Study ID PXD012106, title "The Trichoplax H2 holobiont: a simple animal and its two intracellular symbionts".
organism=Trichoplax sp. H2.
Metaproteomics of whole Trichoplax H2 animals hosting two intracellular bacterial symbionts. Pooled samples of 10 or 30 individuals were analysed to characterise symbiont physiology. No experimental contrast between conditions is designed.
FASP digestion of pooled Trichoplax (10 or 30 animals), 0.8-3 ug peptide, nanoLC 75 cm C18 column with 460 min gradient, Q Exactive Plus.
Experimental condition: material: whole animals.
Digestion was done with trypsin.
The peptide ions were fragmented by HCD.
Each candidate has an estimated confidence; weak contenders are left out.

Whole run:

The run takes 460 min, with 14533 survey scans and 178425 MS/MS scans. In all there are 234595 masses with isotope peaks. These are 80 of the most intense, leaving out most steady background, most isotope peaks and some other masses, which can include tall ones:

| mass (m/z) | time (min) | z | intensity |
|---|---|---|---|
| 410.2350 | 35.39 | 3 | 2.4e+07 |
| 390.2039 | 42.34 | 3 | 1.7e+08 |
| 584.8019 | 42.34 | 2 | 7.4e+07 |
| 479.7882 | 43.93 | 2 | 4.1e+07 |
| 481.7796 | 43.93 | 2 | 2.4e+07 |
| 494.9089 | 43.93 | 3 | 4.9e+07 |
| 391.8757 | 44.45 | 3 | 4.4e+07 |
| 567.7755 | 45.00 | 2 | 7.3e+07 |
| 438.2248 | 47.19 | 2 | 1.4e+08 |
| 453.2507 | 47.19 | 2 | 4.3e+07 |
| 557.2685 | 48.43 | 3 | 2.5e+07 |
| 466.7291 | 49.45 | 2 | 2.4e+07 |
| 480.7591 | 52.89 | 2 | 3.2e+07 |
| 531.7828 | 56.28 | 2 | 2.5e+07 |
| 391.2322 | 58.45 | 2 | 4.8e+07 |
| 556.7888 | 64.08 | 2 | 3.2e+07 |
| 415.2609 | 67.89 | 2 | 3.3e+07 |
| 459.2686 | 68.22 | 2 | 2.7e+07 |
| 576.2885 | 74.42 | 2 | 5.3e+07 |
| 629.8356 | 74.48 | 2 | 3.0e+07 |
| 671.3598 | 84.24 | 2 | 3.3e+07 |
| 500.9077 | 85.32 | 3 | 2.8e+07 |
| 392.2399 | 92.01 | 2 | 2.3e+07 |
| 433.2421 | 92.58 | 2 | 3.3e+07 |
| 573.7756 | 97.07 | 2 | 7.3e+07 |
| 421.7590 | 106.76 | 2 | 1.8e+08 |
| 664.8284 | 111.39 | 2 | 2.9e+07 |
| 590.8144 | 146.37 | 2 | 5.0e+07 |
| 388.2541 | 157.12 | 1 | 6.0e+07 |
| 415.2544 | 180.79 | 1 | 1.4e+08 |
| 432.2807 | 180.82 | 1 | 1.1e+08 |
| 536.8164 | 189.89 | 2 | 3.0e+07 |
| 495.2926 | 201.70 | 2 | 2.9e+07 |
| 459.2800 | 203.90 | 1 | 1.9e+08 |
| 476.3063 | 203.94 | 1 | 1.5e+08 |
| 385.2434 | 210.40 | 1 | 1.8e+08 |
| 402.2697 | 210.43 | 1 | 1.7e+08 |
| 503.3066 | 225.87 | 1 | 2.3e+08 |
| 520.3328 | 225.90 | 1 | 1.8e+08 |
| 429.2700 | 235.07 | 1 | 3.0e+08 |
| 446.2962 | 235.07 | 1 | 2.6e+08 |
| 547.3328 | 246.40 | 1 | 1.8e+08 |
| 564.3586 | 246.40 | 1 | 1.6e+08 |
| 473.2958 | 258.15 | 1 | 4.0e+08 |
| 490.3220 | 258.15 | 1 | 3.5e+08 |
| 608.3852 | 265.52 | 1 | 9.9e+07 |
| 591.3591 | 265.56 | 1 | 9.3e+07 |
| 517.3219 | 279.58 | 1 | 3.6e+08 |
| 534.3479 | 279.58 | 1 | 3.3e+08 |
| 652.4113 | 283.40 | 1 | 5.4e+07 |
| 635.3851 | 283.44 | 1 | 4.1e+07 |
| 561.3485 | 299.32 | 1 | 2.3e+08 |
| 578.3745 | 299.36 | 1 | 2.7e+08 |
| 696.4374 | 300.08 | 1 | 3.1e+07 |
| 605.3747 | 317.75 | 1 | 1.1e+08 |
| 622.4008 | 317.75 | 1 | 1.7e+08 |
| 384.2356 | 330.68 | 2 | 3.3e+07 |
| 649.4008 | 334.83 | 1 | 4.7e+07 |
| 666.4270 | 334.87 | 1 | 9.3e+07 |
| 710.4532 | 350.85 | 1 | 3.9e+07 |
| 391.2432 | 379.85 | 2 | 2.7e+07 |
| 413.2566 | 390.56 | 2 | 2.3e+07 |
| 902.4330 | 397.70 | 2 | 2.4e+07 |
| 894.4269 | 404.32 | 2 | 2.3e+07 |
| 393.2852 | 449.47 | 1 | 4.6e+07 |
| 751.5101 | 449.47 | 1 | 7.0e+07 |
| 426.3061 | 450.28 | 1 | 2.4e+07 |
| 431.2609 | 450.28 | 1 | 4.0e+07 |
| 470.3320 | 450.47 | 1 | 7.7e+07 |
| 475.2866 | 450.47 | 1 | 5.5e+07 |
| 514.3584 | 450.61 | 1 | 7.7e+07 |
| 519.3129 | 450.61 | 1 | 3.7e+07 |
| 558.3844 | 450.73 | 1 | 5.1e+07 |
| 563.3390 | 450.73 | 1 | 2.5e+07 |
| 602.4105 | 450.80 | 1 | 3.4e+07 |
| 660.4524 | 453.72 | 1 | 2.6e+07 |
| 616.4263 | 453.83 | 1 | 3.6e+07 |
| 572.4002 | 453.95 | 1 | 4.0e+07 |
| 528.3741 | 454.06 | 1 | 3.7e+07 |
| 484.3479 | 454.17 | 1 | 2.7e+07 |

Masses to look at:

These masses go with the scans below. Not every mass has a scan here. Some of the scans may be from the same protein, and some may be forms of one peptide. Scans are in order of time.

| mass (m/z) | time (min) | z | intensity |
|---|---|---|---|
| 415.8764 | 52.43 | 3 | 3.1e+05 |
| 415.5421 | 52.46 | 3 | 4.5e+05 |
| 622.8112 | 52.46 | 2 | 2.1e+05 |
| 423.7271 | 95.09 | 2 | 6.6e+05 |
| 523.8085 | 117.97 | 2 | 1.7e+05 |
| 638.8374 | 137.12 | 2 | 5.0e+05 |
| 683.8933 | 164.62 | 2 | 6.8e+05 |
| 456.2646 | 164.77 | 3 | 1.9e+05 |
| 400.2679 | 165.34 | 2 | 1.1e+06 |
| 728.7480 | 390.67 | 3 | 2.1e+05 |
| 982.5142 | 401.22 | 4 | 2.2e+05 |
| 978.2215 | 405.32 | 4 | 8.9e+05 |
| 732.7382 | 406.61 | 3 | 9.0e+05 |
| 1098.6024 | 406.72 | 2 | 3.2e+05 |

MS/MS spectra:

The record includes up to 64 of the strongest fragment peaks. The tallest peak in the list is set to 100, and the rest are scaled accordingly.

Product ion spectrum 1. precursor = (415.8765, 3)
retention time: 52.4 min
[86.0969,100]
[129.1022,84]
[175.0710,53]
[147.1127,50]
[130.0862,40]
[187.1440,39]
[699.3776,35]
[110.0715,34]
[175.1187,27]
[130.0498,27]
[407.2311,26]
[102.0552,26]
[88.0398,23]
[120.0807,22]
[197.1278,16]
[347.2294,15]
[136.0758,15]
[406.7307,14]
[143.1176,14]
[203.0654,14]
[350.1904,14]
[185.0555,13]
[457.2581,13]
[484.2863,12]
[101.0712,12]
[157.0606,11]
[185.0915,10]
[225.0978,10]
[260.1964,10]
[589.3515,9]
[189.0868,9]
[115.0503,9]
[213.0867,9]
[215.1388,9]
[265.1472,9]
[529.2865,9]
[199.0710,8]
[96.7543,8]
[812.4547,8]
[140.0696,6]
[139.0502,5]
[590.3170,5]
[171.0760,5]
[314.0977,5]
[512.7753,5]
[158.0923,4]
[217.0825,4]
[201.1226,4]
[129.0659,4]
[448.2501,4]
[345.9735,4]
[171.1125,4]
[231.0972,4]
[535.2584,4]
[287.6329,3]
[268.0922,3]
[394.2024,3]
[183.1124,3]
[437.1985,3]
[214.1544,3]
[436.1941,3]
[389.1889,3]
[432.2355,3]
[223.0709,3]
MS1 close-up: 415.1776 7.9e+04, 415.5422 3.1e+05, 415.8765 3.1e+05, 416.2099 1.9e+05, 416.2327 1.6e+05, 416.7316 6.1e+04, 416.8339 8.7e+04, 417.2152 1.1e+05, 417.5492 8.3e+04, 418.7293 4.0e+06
Assigned peaks: 86.0969 imm(L/I), 88.0398 a1, 101.0712 imm(Q), 102.0552 imm(E), 110.0715 imm(H), 129.1022 y1-H2O, 130.0862 y1-NH3, 147.1127 y1, 175.0710 a2, 183.1124 int(LS-H2O), 185.0555 b2-H2O, 187.1440 int(TL-CO), 189.0868 int(SE-CO), 197.1278 int(TL-H2O), 199.0710 int(SE-H2O), 201.1226 int(LS), 203.0654 b2, 213.0867 int(ET-H2O), 215.1388 int(TL), 217.0825 int(SE), 225.0978 int(HS), 231.0972 int(ET), 260.1964 y2, 314.0977 b3-H2O, 347.2294 y3, 350.1904 y6^2, 406.7307 y7^2, 407.2311 y7^2 13C, 448.2501 y8-H2O^2, 457.2581 y8^2, 484.2863 y4, 512.7753 y9-H2O^2, 699.3776 y6, 812.4547 y7
Peptide: DSETLSQHSIK picked at isotope +1
Reliability: very strong

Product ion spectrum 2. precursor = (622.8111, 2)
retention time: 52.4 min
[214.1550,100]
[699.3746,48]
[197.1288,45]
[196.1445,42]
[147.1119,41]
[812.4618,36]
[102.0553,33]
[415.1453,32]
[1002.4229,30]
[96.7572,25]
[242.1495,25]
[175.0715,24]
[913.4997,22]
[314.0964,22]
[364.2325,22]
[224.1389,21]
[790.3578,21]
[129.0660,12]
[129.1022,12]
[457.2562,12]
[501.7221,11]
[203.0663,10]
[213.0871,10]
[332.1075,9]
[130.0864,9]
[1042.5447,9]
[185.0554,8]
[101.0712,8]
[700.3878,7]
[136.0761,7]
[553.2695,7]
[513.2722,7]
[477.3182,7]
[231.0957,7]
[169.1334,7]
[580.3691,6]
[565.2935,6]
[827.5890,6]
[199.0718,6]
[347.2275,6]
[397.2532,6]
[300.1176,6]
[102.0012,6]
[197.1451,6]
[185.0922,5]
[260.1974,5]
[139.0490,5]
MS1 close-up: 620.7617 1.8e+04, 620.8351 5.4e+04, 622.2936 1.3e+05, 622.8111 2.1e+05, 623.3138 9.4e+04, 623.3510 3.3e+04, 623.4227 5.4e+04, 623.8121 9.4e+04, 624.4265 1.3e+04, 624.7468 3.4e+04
Assigned peaks: 101.0712 imm(Q), 102.0553 imm(E), 129.1022 y1-H2O, 130.0864 y1-NH3, 147.1119 y1, 175.0715 a2, 185.0554 b2-H2O, 203.0663 b2, 260.1974 y2, 314.0964 b3-H2O, 332.1075 b3, 347.2275 y3, 415.1453 b4-H2O, 457.2562 y8^2, 565.2935 y10^2, 699.3746 y6, 812.4618 y7, 913.4997 y8, 1042.5447 y9
Peptide: DSETLSQHSIK
Reliability: very strong

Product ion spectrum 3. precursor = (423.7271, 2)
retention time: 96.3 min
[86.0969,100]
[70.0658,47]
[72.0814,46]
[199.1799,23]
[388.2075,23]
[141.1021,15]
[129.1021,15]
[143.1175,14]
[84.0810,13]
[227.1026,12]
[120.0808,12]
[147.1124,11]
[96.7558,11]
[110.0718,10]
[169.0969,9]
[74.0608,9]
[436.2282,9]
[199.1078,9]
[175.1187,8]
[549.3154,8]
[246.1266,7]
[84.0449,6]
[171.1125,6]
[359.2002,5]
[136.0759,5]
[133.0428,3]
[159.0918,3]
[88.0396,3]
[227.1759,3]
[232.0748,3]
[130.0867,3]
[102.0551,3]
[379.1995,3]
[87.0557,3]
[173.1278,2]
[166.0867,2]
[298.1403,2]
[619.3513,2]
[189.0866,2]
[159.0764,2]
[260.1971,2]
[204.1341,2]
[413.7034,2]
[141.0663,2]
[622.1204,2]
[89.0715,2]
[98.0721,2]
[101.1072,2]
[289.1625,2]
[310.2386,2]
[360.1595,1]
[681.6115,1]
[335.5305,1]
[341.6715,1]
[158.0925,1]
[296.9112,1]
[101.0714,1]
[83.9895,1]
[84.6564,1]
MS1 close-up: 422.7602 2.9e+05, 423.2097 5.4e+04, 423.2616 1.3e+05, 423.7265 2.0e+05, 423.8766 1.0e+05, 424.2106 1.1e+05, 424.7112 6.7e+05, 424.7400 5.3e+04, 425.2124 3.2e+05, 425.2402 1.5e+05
Assigned peaks: 70.0658 imm(P), 84.0449 imm(E-H2O), 86.0969 imm(L/I), 87.0557 imm(N), 102.0551 imm(E), 120.0808 imm(F), 141.1021 a2, 158.0925 y1-NH3, 169.0969 b2, 175.1187 y1, 199.1078 int(PE-CO), 227.1026 int(PE), 289.1625 y2, 298.1403 b3, 379.1995 y6-H2O^2, 388.2075 y6^2, 436.2282 y3, 549.3154 y4
Peptide: APEIFNR
Reliability: very strong

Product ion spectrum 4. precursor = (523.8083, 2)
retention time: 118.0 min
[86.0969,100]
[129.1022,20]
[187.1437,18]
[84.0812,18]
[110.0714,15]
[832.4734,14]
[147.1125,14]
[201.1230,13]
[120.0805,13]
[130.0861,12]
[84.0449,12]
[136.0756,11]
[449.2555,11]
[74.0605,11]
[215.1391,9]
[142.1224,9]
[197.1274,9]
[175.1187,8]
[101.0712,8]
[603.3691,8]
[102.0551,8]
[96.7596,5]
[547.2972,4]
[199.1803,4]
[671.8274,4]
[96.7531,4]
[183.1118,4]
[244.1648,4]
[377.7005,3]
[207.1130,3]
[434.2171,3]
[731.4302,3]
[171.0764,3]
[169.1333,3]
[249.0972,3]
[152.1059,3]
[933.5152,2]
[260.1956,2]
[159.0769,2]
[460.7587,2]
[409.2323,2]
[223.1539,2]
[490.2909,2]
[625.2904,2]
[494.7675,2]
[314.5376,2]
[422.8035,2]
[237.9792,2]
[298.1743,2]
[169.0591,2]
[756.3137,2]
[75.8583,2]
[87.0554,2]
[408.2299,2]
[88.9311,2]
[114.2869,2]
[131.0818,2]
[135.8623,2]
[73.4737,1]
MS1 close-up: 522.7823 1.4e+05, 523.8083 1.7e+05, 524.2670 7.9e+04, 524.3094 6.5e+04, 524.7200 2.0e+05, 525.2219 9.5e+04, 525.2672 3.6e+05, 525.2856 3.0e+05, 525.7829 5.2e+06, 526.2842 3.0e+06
Assigned peaks: 74.0605 imm(T), 84.0449 imm(E-H2O), 84.0812 imm(K-NH3), 86.0969 imm(L/I), 101.0712 imm(Q), 102.0551 imm(E), 129.1022 y1-H2O, 130.0861 y1-NH3, 147.1125 y1, 187.1437 a2, 197.1274 b2-H2O, 215.1391 b2, 260.1956 y2, 298.1743 b3-H2O, 408.2299 y7-NH3^2, 490.2909 y4, 603.3691 y5, 731.4302 y6, 832.4734 y7, 933.5152 y8
Peptide: LTTQLETIK
Reliability: very strong

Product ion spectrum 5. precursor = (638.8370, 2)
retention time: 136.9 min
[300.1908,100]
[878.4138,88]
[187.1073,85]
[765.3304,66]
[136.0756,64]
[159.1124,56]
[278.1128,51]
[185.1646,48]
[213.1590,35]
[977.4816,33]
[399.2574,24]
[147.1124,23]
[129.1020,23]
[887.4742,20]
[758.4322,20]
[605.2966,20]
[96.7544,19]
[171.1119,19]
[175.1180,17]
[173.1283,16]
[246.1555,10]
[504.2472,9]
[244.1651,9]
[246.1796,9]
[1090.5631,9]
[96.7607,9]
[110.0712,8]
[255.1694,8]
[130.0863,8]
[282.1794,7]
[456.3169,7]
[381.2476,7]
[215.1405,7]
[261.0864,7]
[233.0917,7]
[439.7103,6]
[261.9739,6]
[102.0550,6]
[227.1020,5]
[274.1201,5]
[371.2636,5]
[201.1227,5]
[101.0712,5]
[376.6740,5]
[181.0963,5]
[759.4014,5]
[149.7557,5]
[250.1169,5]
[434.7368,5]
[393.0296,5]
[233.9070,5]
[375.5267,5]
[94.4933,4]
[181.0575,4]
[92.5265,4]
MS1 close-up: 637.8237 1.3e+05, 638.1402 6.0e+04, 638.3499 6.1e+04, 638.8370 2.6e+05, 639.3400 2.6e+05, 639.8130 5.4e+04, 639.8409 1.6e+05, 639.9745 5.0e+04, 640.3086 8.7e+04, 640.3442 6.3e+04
Assigned peaks: 159.1124 a2, 175.1180 y1, 185.1646 int(VL-CO), 187.1073 b2, 213.1590 int(VL), 246.1555 y2, 274.1201 int(LC[Carbamidomethyl]), 282.1794 b3-H2O, 300.1908 b3, 371.2636 a4, 381.2476 b4-H2O, 399.2574 b4, 439.7103 y8^2, 504.2472 y5, 605.2966 y6, 765.3304 y7, 878.4138 y8, 977.4816 y9, 1090.5631 y10
Peptide: SVLVLC[Carbamidomethyl]TGNSAR
Reliability: very strong

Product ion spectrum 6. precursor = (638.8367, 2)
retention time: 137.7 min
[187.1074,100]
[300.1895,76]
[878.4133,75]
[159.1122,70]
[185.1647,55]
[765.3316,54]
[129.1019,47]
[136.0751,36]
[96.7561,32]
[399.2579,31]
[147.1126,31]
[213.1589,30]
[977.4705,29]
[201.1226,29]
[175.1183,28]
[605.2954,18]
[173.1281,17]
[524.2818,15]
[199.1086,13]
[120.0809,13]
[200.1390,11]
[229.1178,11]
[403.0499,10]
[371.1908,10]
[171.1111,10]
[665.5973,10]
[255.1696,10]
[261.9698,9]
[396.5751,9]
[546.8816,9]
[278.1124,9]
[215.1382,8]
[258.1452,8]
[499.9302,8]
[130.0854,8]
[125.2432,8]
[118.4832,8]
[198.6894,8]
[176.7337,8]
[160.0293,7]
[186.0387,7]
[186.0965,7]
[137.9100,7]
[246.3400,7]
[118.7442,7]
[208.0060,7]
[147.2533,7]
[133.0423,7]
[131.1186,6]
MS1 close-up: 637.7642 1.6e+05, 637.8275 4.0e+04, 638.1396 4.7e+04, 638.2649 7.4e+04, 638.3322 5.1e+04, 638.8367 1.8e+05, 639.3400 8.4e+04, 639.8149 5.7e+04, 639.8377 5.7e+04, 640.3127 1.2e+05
The same precursor as scan 5. Shared peaks include that scan's b2, b3, b4, y1, y6, y7, y8 and y9.
Assigned peaks: 133.0423 imm(C(cam)), 159.1122 a2, 175.1183 y1, 185.1647 int(VL-CO), 187.1074 b2, 213.1589 int(VL), 300.1895 b3, 399.2579 b4, 605.2954 y6, 765.3316 y7, 878.4133 y8, 977.4705 y9
Peptide: SVLVLC[Carbamidomethyl]TGNSAR
Reliability: very strong

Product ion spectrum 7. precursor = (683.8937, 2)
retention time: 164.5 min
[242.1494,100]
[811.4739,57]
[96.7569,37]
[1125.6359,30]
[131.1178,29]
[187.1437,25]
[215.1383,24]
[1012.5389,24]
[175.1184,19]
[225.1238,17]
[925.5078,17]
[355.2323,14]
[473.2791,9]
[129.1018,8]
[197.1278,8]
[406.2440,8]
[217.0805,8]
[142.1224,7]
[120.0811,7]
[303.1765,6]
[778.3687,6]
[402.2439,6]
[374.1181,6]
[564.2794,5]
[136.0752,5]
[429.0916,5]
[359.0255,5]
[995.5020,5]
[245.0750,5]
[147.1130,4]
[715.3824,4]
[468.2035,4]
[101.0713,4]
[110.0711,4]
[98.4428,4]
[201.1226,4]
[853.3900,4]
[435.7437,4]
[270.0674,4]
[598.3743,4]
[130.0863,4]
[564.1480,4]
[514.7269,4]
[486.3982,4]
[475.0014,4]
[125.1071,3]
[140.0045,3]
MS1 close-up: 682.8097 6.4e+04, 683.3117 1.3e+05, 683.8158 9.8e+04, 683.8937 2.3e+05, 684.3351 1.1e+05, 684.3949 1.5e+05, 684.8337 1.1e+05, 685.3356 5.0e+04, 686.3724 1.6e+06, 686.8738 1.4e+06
Assigned peaks: 101.0713 imm(Q), 175.1184 y1, 201.1226 int(LS), 225.1238 b2-NH3, 242.1494 b2, 303.1765 y2, 355.2323 b3, 402.2439 y3, 406.2440 y7^2, 473.2791 y4, 811.4739 y7, 925.5078 y8, 1012.5389 y9, 1125.6359 y10
Peptide: LQLSNPQLAVQR
Reliability: very strong

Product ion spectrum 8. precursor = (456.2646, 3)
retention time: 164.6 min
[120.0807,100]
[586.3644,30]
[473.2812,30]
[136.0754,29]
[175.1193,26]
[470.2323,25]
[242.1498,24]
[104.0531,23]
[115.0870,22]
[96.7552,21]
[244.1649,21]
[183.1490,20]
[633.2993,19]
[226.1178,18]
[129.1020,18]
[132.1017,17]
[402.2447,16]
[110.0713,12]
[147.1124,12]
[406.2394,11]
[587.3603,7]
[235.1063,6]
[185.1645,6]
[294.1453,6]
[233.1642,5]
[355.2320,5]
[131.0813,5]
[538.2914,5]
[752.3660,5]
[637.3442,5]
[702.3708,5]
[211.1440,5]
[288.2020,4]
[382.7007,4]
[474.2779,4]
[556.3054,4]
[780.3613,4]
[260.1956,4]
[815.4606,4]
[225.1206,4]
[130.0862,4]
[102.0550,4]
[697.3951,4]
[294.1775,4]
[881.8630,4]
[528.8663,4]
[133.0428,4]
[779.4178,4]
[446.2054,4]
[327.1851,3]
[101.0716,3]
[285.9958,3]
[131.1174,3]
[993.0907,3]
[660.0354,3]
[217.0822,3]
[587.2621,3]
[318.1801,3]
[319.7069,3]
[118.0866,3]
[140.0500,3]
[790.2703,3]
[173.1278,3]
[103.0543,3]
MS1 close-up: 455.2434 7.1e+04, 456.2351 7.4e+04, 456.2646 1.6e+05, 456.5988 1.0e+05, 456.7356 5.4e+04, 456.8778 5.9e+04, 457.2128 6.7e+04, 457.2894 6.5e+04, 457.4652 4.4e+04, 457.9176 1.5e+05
Same neutral mass as scan 7, at another charge and at about the same time. Shared peaks include scan 7's b2, b3, y1, y3, y4 and y7^2.
Assigned peaks: 101.0716 imm(Q), 175.1193 y1, 225.1206 b2-NH3, 242.1498 b2, 355.2320 b3, 402.2447 y3, 406.2394 y7^2, 473.2812 y4, 538.2914 b5-H2O, 556.3054 b5, 586.3644 y5, 697.3951 y6-NH3
Peptide: LQLSNPQLAVQR
Reliability: very strong

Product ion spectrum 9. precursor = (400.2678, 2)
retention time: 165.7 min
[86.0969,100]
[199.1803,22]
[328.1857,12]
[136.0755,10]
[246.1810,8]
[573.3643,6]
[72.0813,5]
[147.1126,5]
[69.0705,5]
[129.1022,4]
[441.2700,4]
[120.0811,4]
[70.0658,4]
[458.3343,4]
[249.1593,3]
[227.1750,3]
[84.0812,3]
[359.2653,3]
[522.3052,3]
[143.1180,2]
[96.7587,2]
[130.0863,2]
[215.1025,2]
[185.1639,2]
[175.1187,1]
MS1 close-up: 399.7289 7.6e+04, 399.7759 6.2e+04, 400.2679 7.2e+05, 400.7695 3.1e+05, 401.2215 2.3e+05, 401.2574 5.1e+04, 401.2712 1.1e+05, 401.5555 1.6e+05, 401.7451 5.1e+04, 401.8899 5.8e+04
Assigned peaks: 72.0813 imm(V), 84.0812 imm(K-NH3), 86.0969 imm(L/I), 129.1022 y1-H2O, 130.0863 y1-NH3, 147.1126 y1, 199.1803 a2, 215.1025 int(DV), 227.1750 b2, 246.1810 y2, 328.1857 int(LDV), 359.2653 y3, 441.2700 b4, 458.3343 y4, 573.3643 y5
Peptide: ILDVIVK
Reliability: very strong

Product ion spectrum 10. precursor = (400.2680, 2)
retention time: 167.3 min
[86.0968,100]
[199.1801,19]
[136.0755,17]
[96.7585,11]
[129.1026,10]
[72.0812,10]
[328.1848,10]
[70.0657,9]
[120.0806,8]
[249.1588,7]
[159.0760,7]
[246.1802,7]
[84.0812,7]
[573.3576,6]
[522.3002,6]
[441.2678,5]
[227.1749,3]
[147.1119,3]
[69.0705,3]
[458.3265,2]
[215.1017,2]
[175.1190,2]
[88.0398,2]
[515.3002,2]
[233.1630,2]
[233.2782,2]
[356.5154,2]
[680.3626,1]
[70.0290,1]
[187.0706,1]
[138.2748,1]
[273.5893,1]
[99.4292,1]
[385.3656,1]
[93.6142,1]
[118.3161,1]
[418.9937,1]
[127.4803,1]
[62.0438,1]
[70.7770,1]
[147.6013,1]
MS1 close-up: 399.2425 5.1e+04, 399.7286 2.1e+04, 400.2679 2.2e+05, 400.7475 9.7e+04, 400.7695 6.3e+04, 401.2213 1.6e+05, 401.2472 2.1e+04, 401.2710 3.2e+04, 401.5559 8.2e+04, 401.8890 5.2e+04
The same precursor as scan 9, but 2 min later. Recurring here: scan 9's b2, b4, y1, y2, y4 and y5.
Assigned peaks: 72.0812 imm(V), 84.0812 imm(K-NH3), 86.0968 imm(L/I), 88.0398 imm(D), 129.1026 y1-H2O, 147.1119 y1, 199.1801 a2, 215.1017 int(DV), 227.1749 b2, 246.1802 y2, 328.1848 int(LDV), 441.2678 b4, 458.3265 y4, 573.3576 y5
Peptide: ILDVIVK
Reliability: strong

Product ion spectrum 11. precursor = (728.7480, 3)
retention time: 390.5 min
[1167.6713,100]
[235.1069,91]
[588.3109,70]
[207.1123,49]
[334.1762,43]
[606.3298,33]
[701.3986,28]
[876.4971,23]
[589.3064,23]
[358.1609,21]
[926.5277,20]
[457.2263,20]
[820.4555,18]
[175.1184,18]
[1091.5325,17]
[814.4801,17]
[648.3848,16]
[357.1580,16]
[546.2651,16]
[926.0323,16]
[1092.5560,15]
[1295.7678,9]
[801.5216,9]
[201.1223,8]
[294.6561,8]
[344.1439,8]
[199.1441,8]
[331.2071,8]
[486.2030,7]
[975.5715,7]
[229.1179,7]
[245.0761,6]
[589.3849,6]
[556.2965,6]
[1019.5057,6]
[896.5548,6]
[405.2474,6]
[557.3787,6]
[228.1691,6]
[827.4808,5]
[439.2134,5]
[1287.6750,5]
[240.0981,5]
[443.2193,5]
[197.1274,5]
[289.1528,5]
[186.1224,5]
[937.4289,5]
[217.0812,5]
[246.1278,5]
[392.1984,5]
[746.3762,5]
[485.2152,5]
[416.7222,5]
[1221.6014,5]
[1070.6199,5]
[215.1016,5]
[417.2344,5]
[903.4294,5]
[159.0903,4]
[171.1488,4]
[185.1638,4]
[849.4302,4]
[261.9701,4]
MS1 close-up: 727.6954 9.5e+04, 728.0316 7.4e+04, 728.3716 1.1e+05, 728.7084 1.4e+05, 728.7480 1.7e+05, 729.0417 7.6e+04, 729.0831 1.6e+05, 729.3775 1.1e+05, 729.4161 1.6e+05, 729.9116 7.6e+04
Assigned peaks: 171.1488 int(VV-CO), 175.1184 y1, 199.1441 int(VV), 201.1223 int(LD-CO), 207.1123 a2, 217.0812 int(DE-CO), 228.1691 int(VK), 229.1179 int(LD), 235.1069 b2, 245.0761 int(DE), 331.2071 y3, 334.1762 b3, 344.1439 int(DEV), 358.1609 int(LDE), 457.2263 int(VLDE), 557.3787 y5, 648.3848 y12^2, 876.4971 y16^2, 896.5548 y8, 926.0323 y17^2, 926.5277 y17^2 13C, 975.5715 y18^2, 1070.6199 y10, 1167.6713 y11, 1295.7678 y12
Peptide: YAVVLDEVKPSSPLELLGVR
Reliability: very strong

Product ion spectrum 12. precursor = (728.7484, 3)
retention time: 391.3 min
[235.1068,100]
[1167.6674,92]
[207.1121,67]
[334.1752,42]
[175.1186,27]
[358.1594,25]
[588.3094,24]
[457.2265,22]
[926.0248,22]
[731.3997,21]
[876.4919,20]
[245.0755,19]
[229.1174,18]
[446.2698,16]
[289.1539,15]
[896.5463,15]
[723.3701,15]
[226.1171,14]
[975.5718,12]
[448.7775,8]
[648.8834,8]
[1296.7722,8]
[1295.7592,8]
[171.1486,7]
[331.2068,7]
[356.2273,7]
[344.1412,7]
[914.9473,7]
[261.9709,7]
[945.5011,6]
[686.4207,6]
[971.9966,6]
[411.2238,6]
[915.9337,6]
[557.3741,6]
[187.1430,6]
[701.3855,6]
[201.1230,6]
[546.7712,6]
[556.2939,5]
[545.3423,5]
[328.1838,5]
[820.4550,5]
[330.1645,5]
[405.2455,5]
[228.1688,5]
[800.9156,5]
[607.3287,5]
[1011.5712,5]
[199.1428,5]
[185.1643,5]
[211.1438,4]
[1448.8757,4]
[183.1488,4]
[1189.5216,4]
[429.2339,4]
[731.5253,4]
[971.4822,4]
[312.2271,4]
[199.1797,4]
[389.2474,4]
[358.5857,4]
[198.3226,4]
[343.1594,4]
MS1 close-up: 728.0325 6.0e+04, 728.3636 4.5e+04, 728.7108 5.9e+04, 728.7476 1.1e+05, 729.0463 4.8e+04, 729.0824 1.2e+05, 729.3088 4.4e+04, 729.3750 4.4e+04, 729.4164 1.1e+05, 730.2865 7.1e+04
The same precursor as scan 11. Shared peaks include that scan's y3, y5, y8, y11, y12, y16^2, y17^2 and y18^2.
Assigned peaks: 171.1486 int(VV-CO), 175.1186 y1, 183.1488 int(PL-CO), 199.1428 int(VV), 201.1230 int(LD-CO), 207.1121 a2, 211.1438 int(PL), 228.1688 int(VK), 229.1174 int(LD), 235.1068 b2, 245.0755 int(DE), 312.2271 int(VVL), 328.1838 int(VLD), 331.2068 y3, 334.1752 b3, 344.1412 int(DEV), 358.1594 int(LDE), 448.7775 y8^2, 457.2265 int(VLDE), 557.3741 y5, 686.4207 y6, 876.4919 y16^2, 896.5463 y8, 926.0248 y17^2, 975.5718 y18^2, 1167.6674 y11, 1295.7592 y12, 1296.7722 y12 13C
Peptide: YAVVLDEVKPSSPLELLGVR
Reliability: very strong

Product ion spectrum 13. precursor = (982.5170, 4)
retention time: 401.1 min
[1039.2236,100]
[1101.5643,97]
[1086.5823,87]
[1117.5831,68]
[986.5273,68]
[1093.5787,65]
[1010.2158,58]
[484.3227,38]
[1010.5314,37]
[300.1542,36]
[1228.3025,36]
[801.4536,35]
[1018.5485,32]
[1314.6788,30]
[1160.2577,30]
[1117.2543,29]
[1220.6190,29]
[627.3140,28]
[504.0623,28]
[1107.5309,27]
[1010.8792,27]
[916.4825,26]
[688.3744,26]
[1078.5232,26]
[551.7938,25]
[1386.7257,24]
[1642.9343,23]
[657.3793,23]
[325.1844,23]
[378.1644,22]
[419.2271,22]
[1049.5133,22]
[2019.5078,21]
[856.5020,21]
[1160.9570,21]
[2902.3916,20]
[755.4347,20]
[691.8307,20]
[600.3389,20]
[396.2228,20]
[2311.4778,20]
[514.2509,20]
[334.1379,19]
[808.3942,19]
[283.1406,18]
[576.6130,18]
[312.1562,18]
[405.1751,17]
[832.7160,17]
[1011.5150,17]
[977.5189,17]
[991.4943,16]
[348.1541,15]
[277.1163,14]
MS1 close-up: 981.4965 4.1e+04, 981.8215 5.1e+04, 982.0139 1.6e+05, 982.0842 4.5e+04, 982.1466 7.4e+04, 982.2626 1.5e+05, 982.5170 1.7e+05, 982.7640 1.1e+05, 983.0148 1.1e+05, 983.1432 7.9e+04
Assigned peaks: 300.1542 b3, 600.3389 y11^2, 688.3744 y6, 801.4536 y7, 916.4825 y8, 1018.5485 y20^2, 1086.5823 y10, 1314.6788 y12
Peptide: LEGFEAYSAGTRPAPQVNPNAIAALADIGIDISSNRPK picked at isotope +3
Reliability: weak

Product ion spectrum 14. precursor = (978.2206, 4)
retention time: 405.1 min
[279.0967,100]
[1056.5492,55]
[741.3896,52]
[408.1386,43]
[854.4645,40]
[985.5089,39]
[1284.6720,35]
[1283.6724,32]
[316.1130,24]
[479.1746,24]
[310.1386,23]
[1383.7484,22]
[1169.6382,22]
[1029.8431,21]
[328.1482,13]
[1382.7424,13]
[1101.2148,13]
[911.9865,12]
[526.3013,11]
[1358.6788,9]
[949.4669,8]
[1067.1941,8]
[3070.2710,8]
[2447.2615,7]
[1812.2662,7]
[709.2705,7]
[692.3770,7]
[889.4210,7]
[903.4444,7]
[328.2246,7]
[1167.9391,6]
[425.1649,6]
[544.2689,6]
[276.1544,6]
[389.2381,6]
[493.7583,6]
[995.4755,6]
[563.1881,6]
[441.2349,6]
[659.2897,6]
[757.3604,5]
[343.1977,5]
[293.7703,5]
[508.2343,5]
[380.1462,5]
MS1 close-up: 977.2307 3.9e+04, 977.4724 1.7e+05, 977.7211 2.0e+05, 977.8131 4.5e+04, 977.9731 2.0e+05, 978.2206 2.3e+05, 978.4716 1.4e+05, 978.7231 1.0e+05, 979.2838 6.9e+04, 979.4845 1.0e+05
Assigned peaks: 276.1544 y2, 279.0967 b2, 310.1386 int(PET-H2O), 316.1130 int(DEA), 328.1482 int(PET), 328.2246 int(TLL), 380.1462 a3, 389.2381 y3, 408.1386 b3, 441.2349 int(PETL), 479.1746 b4, 526.3013 y4, 709.2705 b6, 741.3896 y6, 854.4645 y7, 911.9865 y16^2, 985.5089 y8, 1056.5492 y9, 1169.6382 y10, 1283.6724 y11, 1284.6720 y11 13C, 1382.7424 y12, 1383.7484 y12 13C
Peptide: YDEAETLLQEAFDKDSNDPETLVNLAMISQHLEK picked at isotope +3
Reliability: moderate
Lower-ranked matches: YDEAETLLQEAFDKDSN[Deamidated]DPETLVNLAMISQHLEK picked at isotope +2 - very weak
The extra dalton could be deamidation or an isotope peak.

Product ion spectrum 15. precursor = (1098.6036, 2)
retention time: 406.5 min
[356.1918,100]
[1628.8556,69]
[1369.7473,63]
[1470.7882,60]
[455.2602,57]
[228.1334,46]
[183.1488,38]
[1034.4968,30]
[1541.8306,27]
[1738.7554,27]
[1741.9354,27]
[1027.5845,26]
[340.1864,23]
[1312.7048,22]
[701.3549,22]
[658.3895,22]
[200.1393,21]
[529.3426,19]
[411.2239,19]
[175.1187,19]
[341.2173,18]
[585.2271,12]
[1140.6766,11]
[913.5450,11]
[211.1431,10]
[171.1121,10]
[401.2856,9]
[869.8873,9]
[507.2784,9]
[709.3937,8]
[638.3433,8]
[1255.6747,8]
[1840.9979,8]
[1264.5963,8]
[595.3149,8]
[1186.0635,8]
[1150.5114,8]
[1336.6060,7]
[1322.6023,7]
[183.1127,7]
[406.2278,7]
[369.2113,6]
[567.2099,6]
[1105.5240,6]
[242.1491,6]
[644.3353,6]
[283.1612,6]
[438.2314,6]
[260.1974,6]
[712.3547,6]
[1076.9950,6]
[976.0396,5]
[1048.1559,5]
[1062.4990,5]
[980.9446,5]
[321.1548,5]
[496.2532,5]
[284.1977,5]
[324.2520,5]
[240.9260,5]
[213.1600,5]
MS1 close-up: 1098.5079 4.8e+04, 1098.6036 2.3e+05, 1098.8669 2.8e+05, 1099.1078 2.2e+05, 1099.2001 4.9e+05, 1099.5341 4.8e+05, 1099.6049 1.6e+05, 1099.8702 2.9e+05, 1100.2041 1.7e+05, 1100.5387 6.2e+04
Assigned peaks: 175.1187 y1, 200.1393 a2, 213.1600 int(VL), 228.1334 b2, 242.1491 int(LQ), 341.2173 int(LQV), 356.1918 b3, 401.2856 y3, 438.2314 b4-NH3, 455.2602 b4, 529.3426 y4, 638.3433 b6-NH3, 658.3895 y5, 709.3937 b7-NH3, 913.5450 y8, 976.0396 y19-H2O^2, 1027.5845 y9, 1140.6766 y10, 1312.7048 y12, 1369.7473 y13, 1470.7882 y14, 1541.8306 y15, 1628.8556 y16, 1741.9354 y17, 1840.9979 y18
Peptide: NLQVLSATGGDINAAIEQLLR
Reliability: very strong
Apparently also in the isolation window: GLLPIEATEAFSDLVGGSQSMEDFVGHTSATK, 3+, precursor 1098.87. Ions: 171.1121 b2, 284.1977 b3, 406.2278 y4, 507.2784 y5, 644.3353 y6, 701.3549 y7, 1322.6023 y12, 1738.7554 y17

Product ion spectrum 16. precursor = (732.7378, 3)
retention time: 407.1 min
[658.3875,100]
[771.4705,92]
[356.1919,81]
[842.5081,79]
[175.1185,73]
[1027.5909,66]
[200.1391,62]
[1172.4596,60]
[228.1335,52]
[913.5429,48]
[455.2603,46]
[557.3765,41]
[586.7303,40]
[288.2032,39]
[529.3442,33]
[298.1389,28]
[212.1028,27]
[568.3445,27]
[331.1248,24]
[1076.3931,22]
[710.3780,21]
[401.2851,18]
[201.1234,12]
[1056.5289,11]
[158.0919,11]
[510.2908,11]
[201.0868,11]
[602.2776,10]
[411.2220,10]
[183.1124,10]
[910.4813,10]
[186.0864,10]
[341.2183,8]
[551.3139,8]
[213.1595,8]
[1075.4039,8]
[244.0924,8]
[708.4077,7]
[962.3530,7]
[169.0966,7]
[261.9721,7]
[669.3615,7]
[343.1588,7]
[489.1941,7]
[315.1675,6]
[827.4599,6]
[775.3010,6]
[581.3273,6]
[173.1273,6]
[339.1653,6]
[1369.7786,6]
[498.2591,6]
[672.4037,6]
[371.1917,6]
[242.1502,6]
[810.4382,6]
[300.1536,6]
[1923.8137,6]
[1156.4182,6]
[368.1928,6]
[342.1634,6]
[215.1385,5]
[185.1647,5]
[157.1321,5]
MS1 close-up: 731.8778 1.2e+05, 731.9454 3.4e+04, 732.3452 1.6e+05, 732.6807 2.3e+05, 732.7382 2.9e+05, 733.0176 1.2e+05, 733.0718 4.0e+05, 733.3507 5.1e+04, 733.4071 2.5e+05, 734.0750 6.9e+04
Same neutral mass as scan 15, at another charge. Shared peaks include scan 15's b3, b4, y1, y3, y4, y5, y8 and y9.
Assigned peaks: 158.0919 y1-NH3, 173.1273 int(LS-CO), 175.1185 y1, 183.1124 int(LS-H2O), 185.1647 int(VL-CO), 186.0864 int(NA), 200.1391 a2, 201.1234 int(LS), 213.1595 int(VL), 228.1335 b2, 242.1502 int(LQ), 288.2032 y2, 331.1248 int(TGGD), 339.1653 b3-NH3, 341.2183 int(LQV), 343.1588 int(DIN), 356.1919 b3, 371.1917 int(IEQ), 401.2851 y3, 455.2603 b4, 529.3442 y4, 551.3139 b5-NH3, 568.3445 b5, 658.3875 y5, 708.4077 b7-H2O, 771.4705 y6, 810.4382 b8-NH3, 827.4599 b8, 842.5081 y7, 913.5429 y8, 1027.5909 y9, 1056.5289 b11
Peptide: NLQVLSATGGDINAAIEQLLR
Reliability: very strong

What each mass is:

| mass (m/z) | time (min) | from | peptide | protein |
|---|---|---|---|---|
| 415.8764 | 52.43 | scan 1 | DSETLSQHSIK picked at isotope +1 | Ubiquilin (B3RS95) |
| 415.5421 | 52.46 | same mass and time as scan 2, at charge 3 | DSETLSQHSIK | Ubiquilin (B3RS95) |
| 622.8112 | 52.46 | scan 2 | DSETLSQHSIK | Ubiquilin (B3RS95) |
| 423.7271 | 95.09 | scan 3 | APEIFNR | Coatomer subunit epsilon (B3RR57) |
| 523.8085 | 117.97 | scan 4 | LTTQLETIK | Sugar phosphate phosphatase (B3SAB3) |
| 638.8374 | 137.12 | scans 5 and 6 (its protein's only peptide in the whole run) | SVLVLC[Carbamidomethyl]TGNSAR | Phosphotyrosine protein phosphatase I domain-containing protein (B3RU39) (rests on one peptide) |
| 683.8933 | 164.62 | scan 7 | LQLSNPQLAVQR | Coatomer subunit epsilon (B3RR57) |
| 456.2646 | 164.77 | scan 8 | LQLSNPQLAVQR | Coatomer subunit epsilon (B3RR57) |
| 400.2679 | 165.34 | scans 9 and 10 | ILDVIVK | Ubiquilin (B3RS95) |
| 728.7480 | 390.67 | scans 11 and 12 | YAVVLDEVKPSSPLELLGVR | Coatomer subunit epsilon (B3RR57) |
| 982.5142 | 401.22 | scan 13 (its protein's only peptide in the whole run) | LEGFEAYSAGTRPAPQVNPNAIAALADIGIDISSNRPK picked at isotope +3 (uncertain) | Phosphotyrosine protein phosphatase I domain-containing protein (B3RU39), if the peptide is right (rests on one peptide) |
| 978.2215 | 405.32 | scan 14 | YDEAETLLQEAFDKDSNDPETLVNLAMISQHLEK picked at isotope +3 (uncertain) | Coatomer subunit epsilon (B3RR57) |
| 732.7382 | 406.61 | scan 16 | NLQVLSATGGDINAAIEQLLR | Ubiquilin (B3RS95) |
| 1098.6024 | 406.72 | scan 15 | NLQVLSATGGDINAAIEQLLR | Ubiquilin (B3RS95) |

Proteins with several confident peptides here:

- Scans 1, 2, 9, 10, 15 and 16: 3 peptides of Ubiquilin (TRIADDRAFT_63757, B3RS95, Trichoplax adhaerens). These scans cover residues 8-14, 59-69 and 509-529 of its 529 residues.
- Scans 3, 7, 8, 11, 12 and 14: 4 peptides of Coatomer subunit epsilon (TRIADDRAFT_37307, B3RR57, Trichoplax adhaerens). These scans cover residues 31-42, 56-75 and 222-262 of its 300 residues.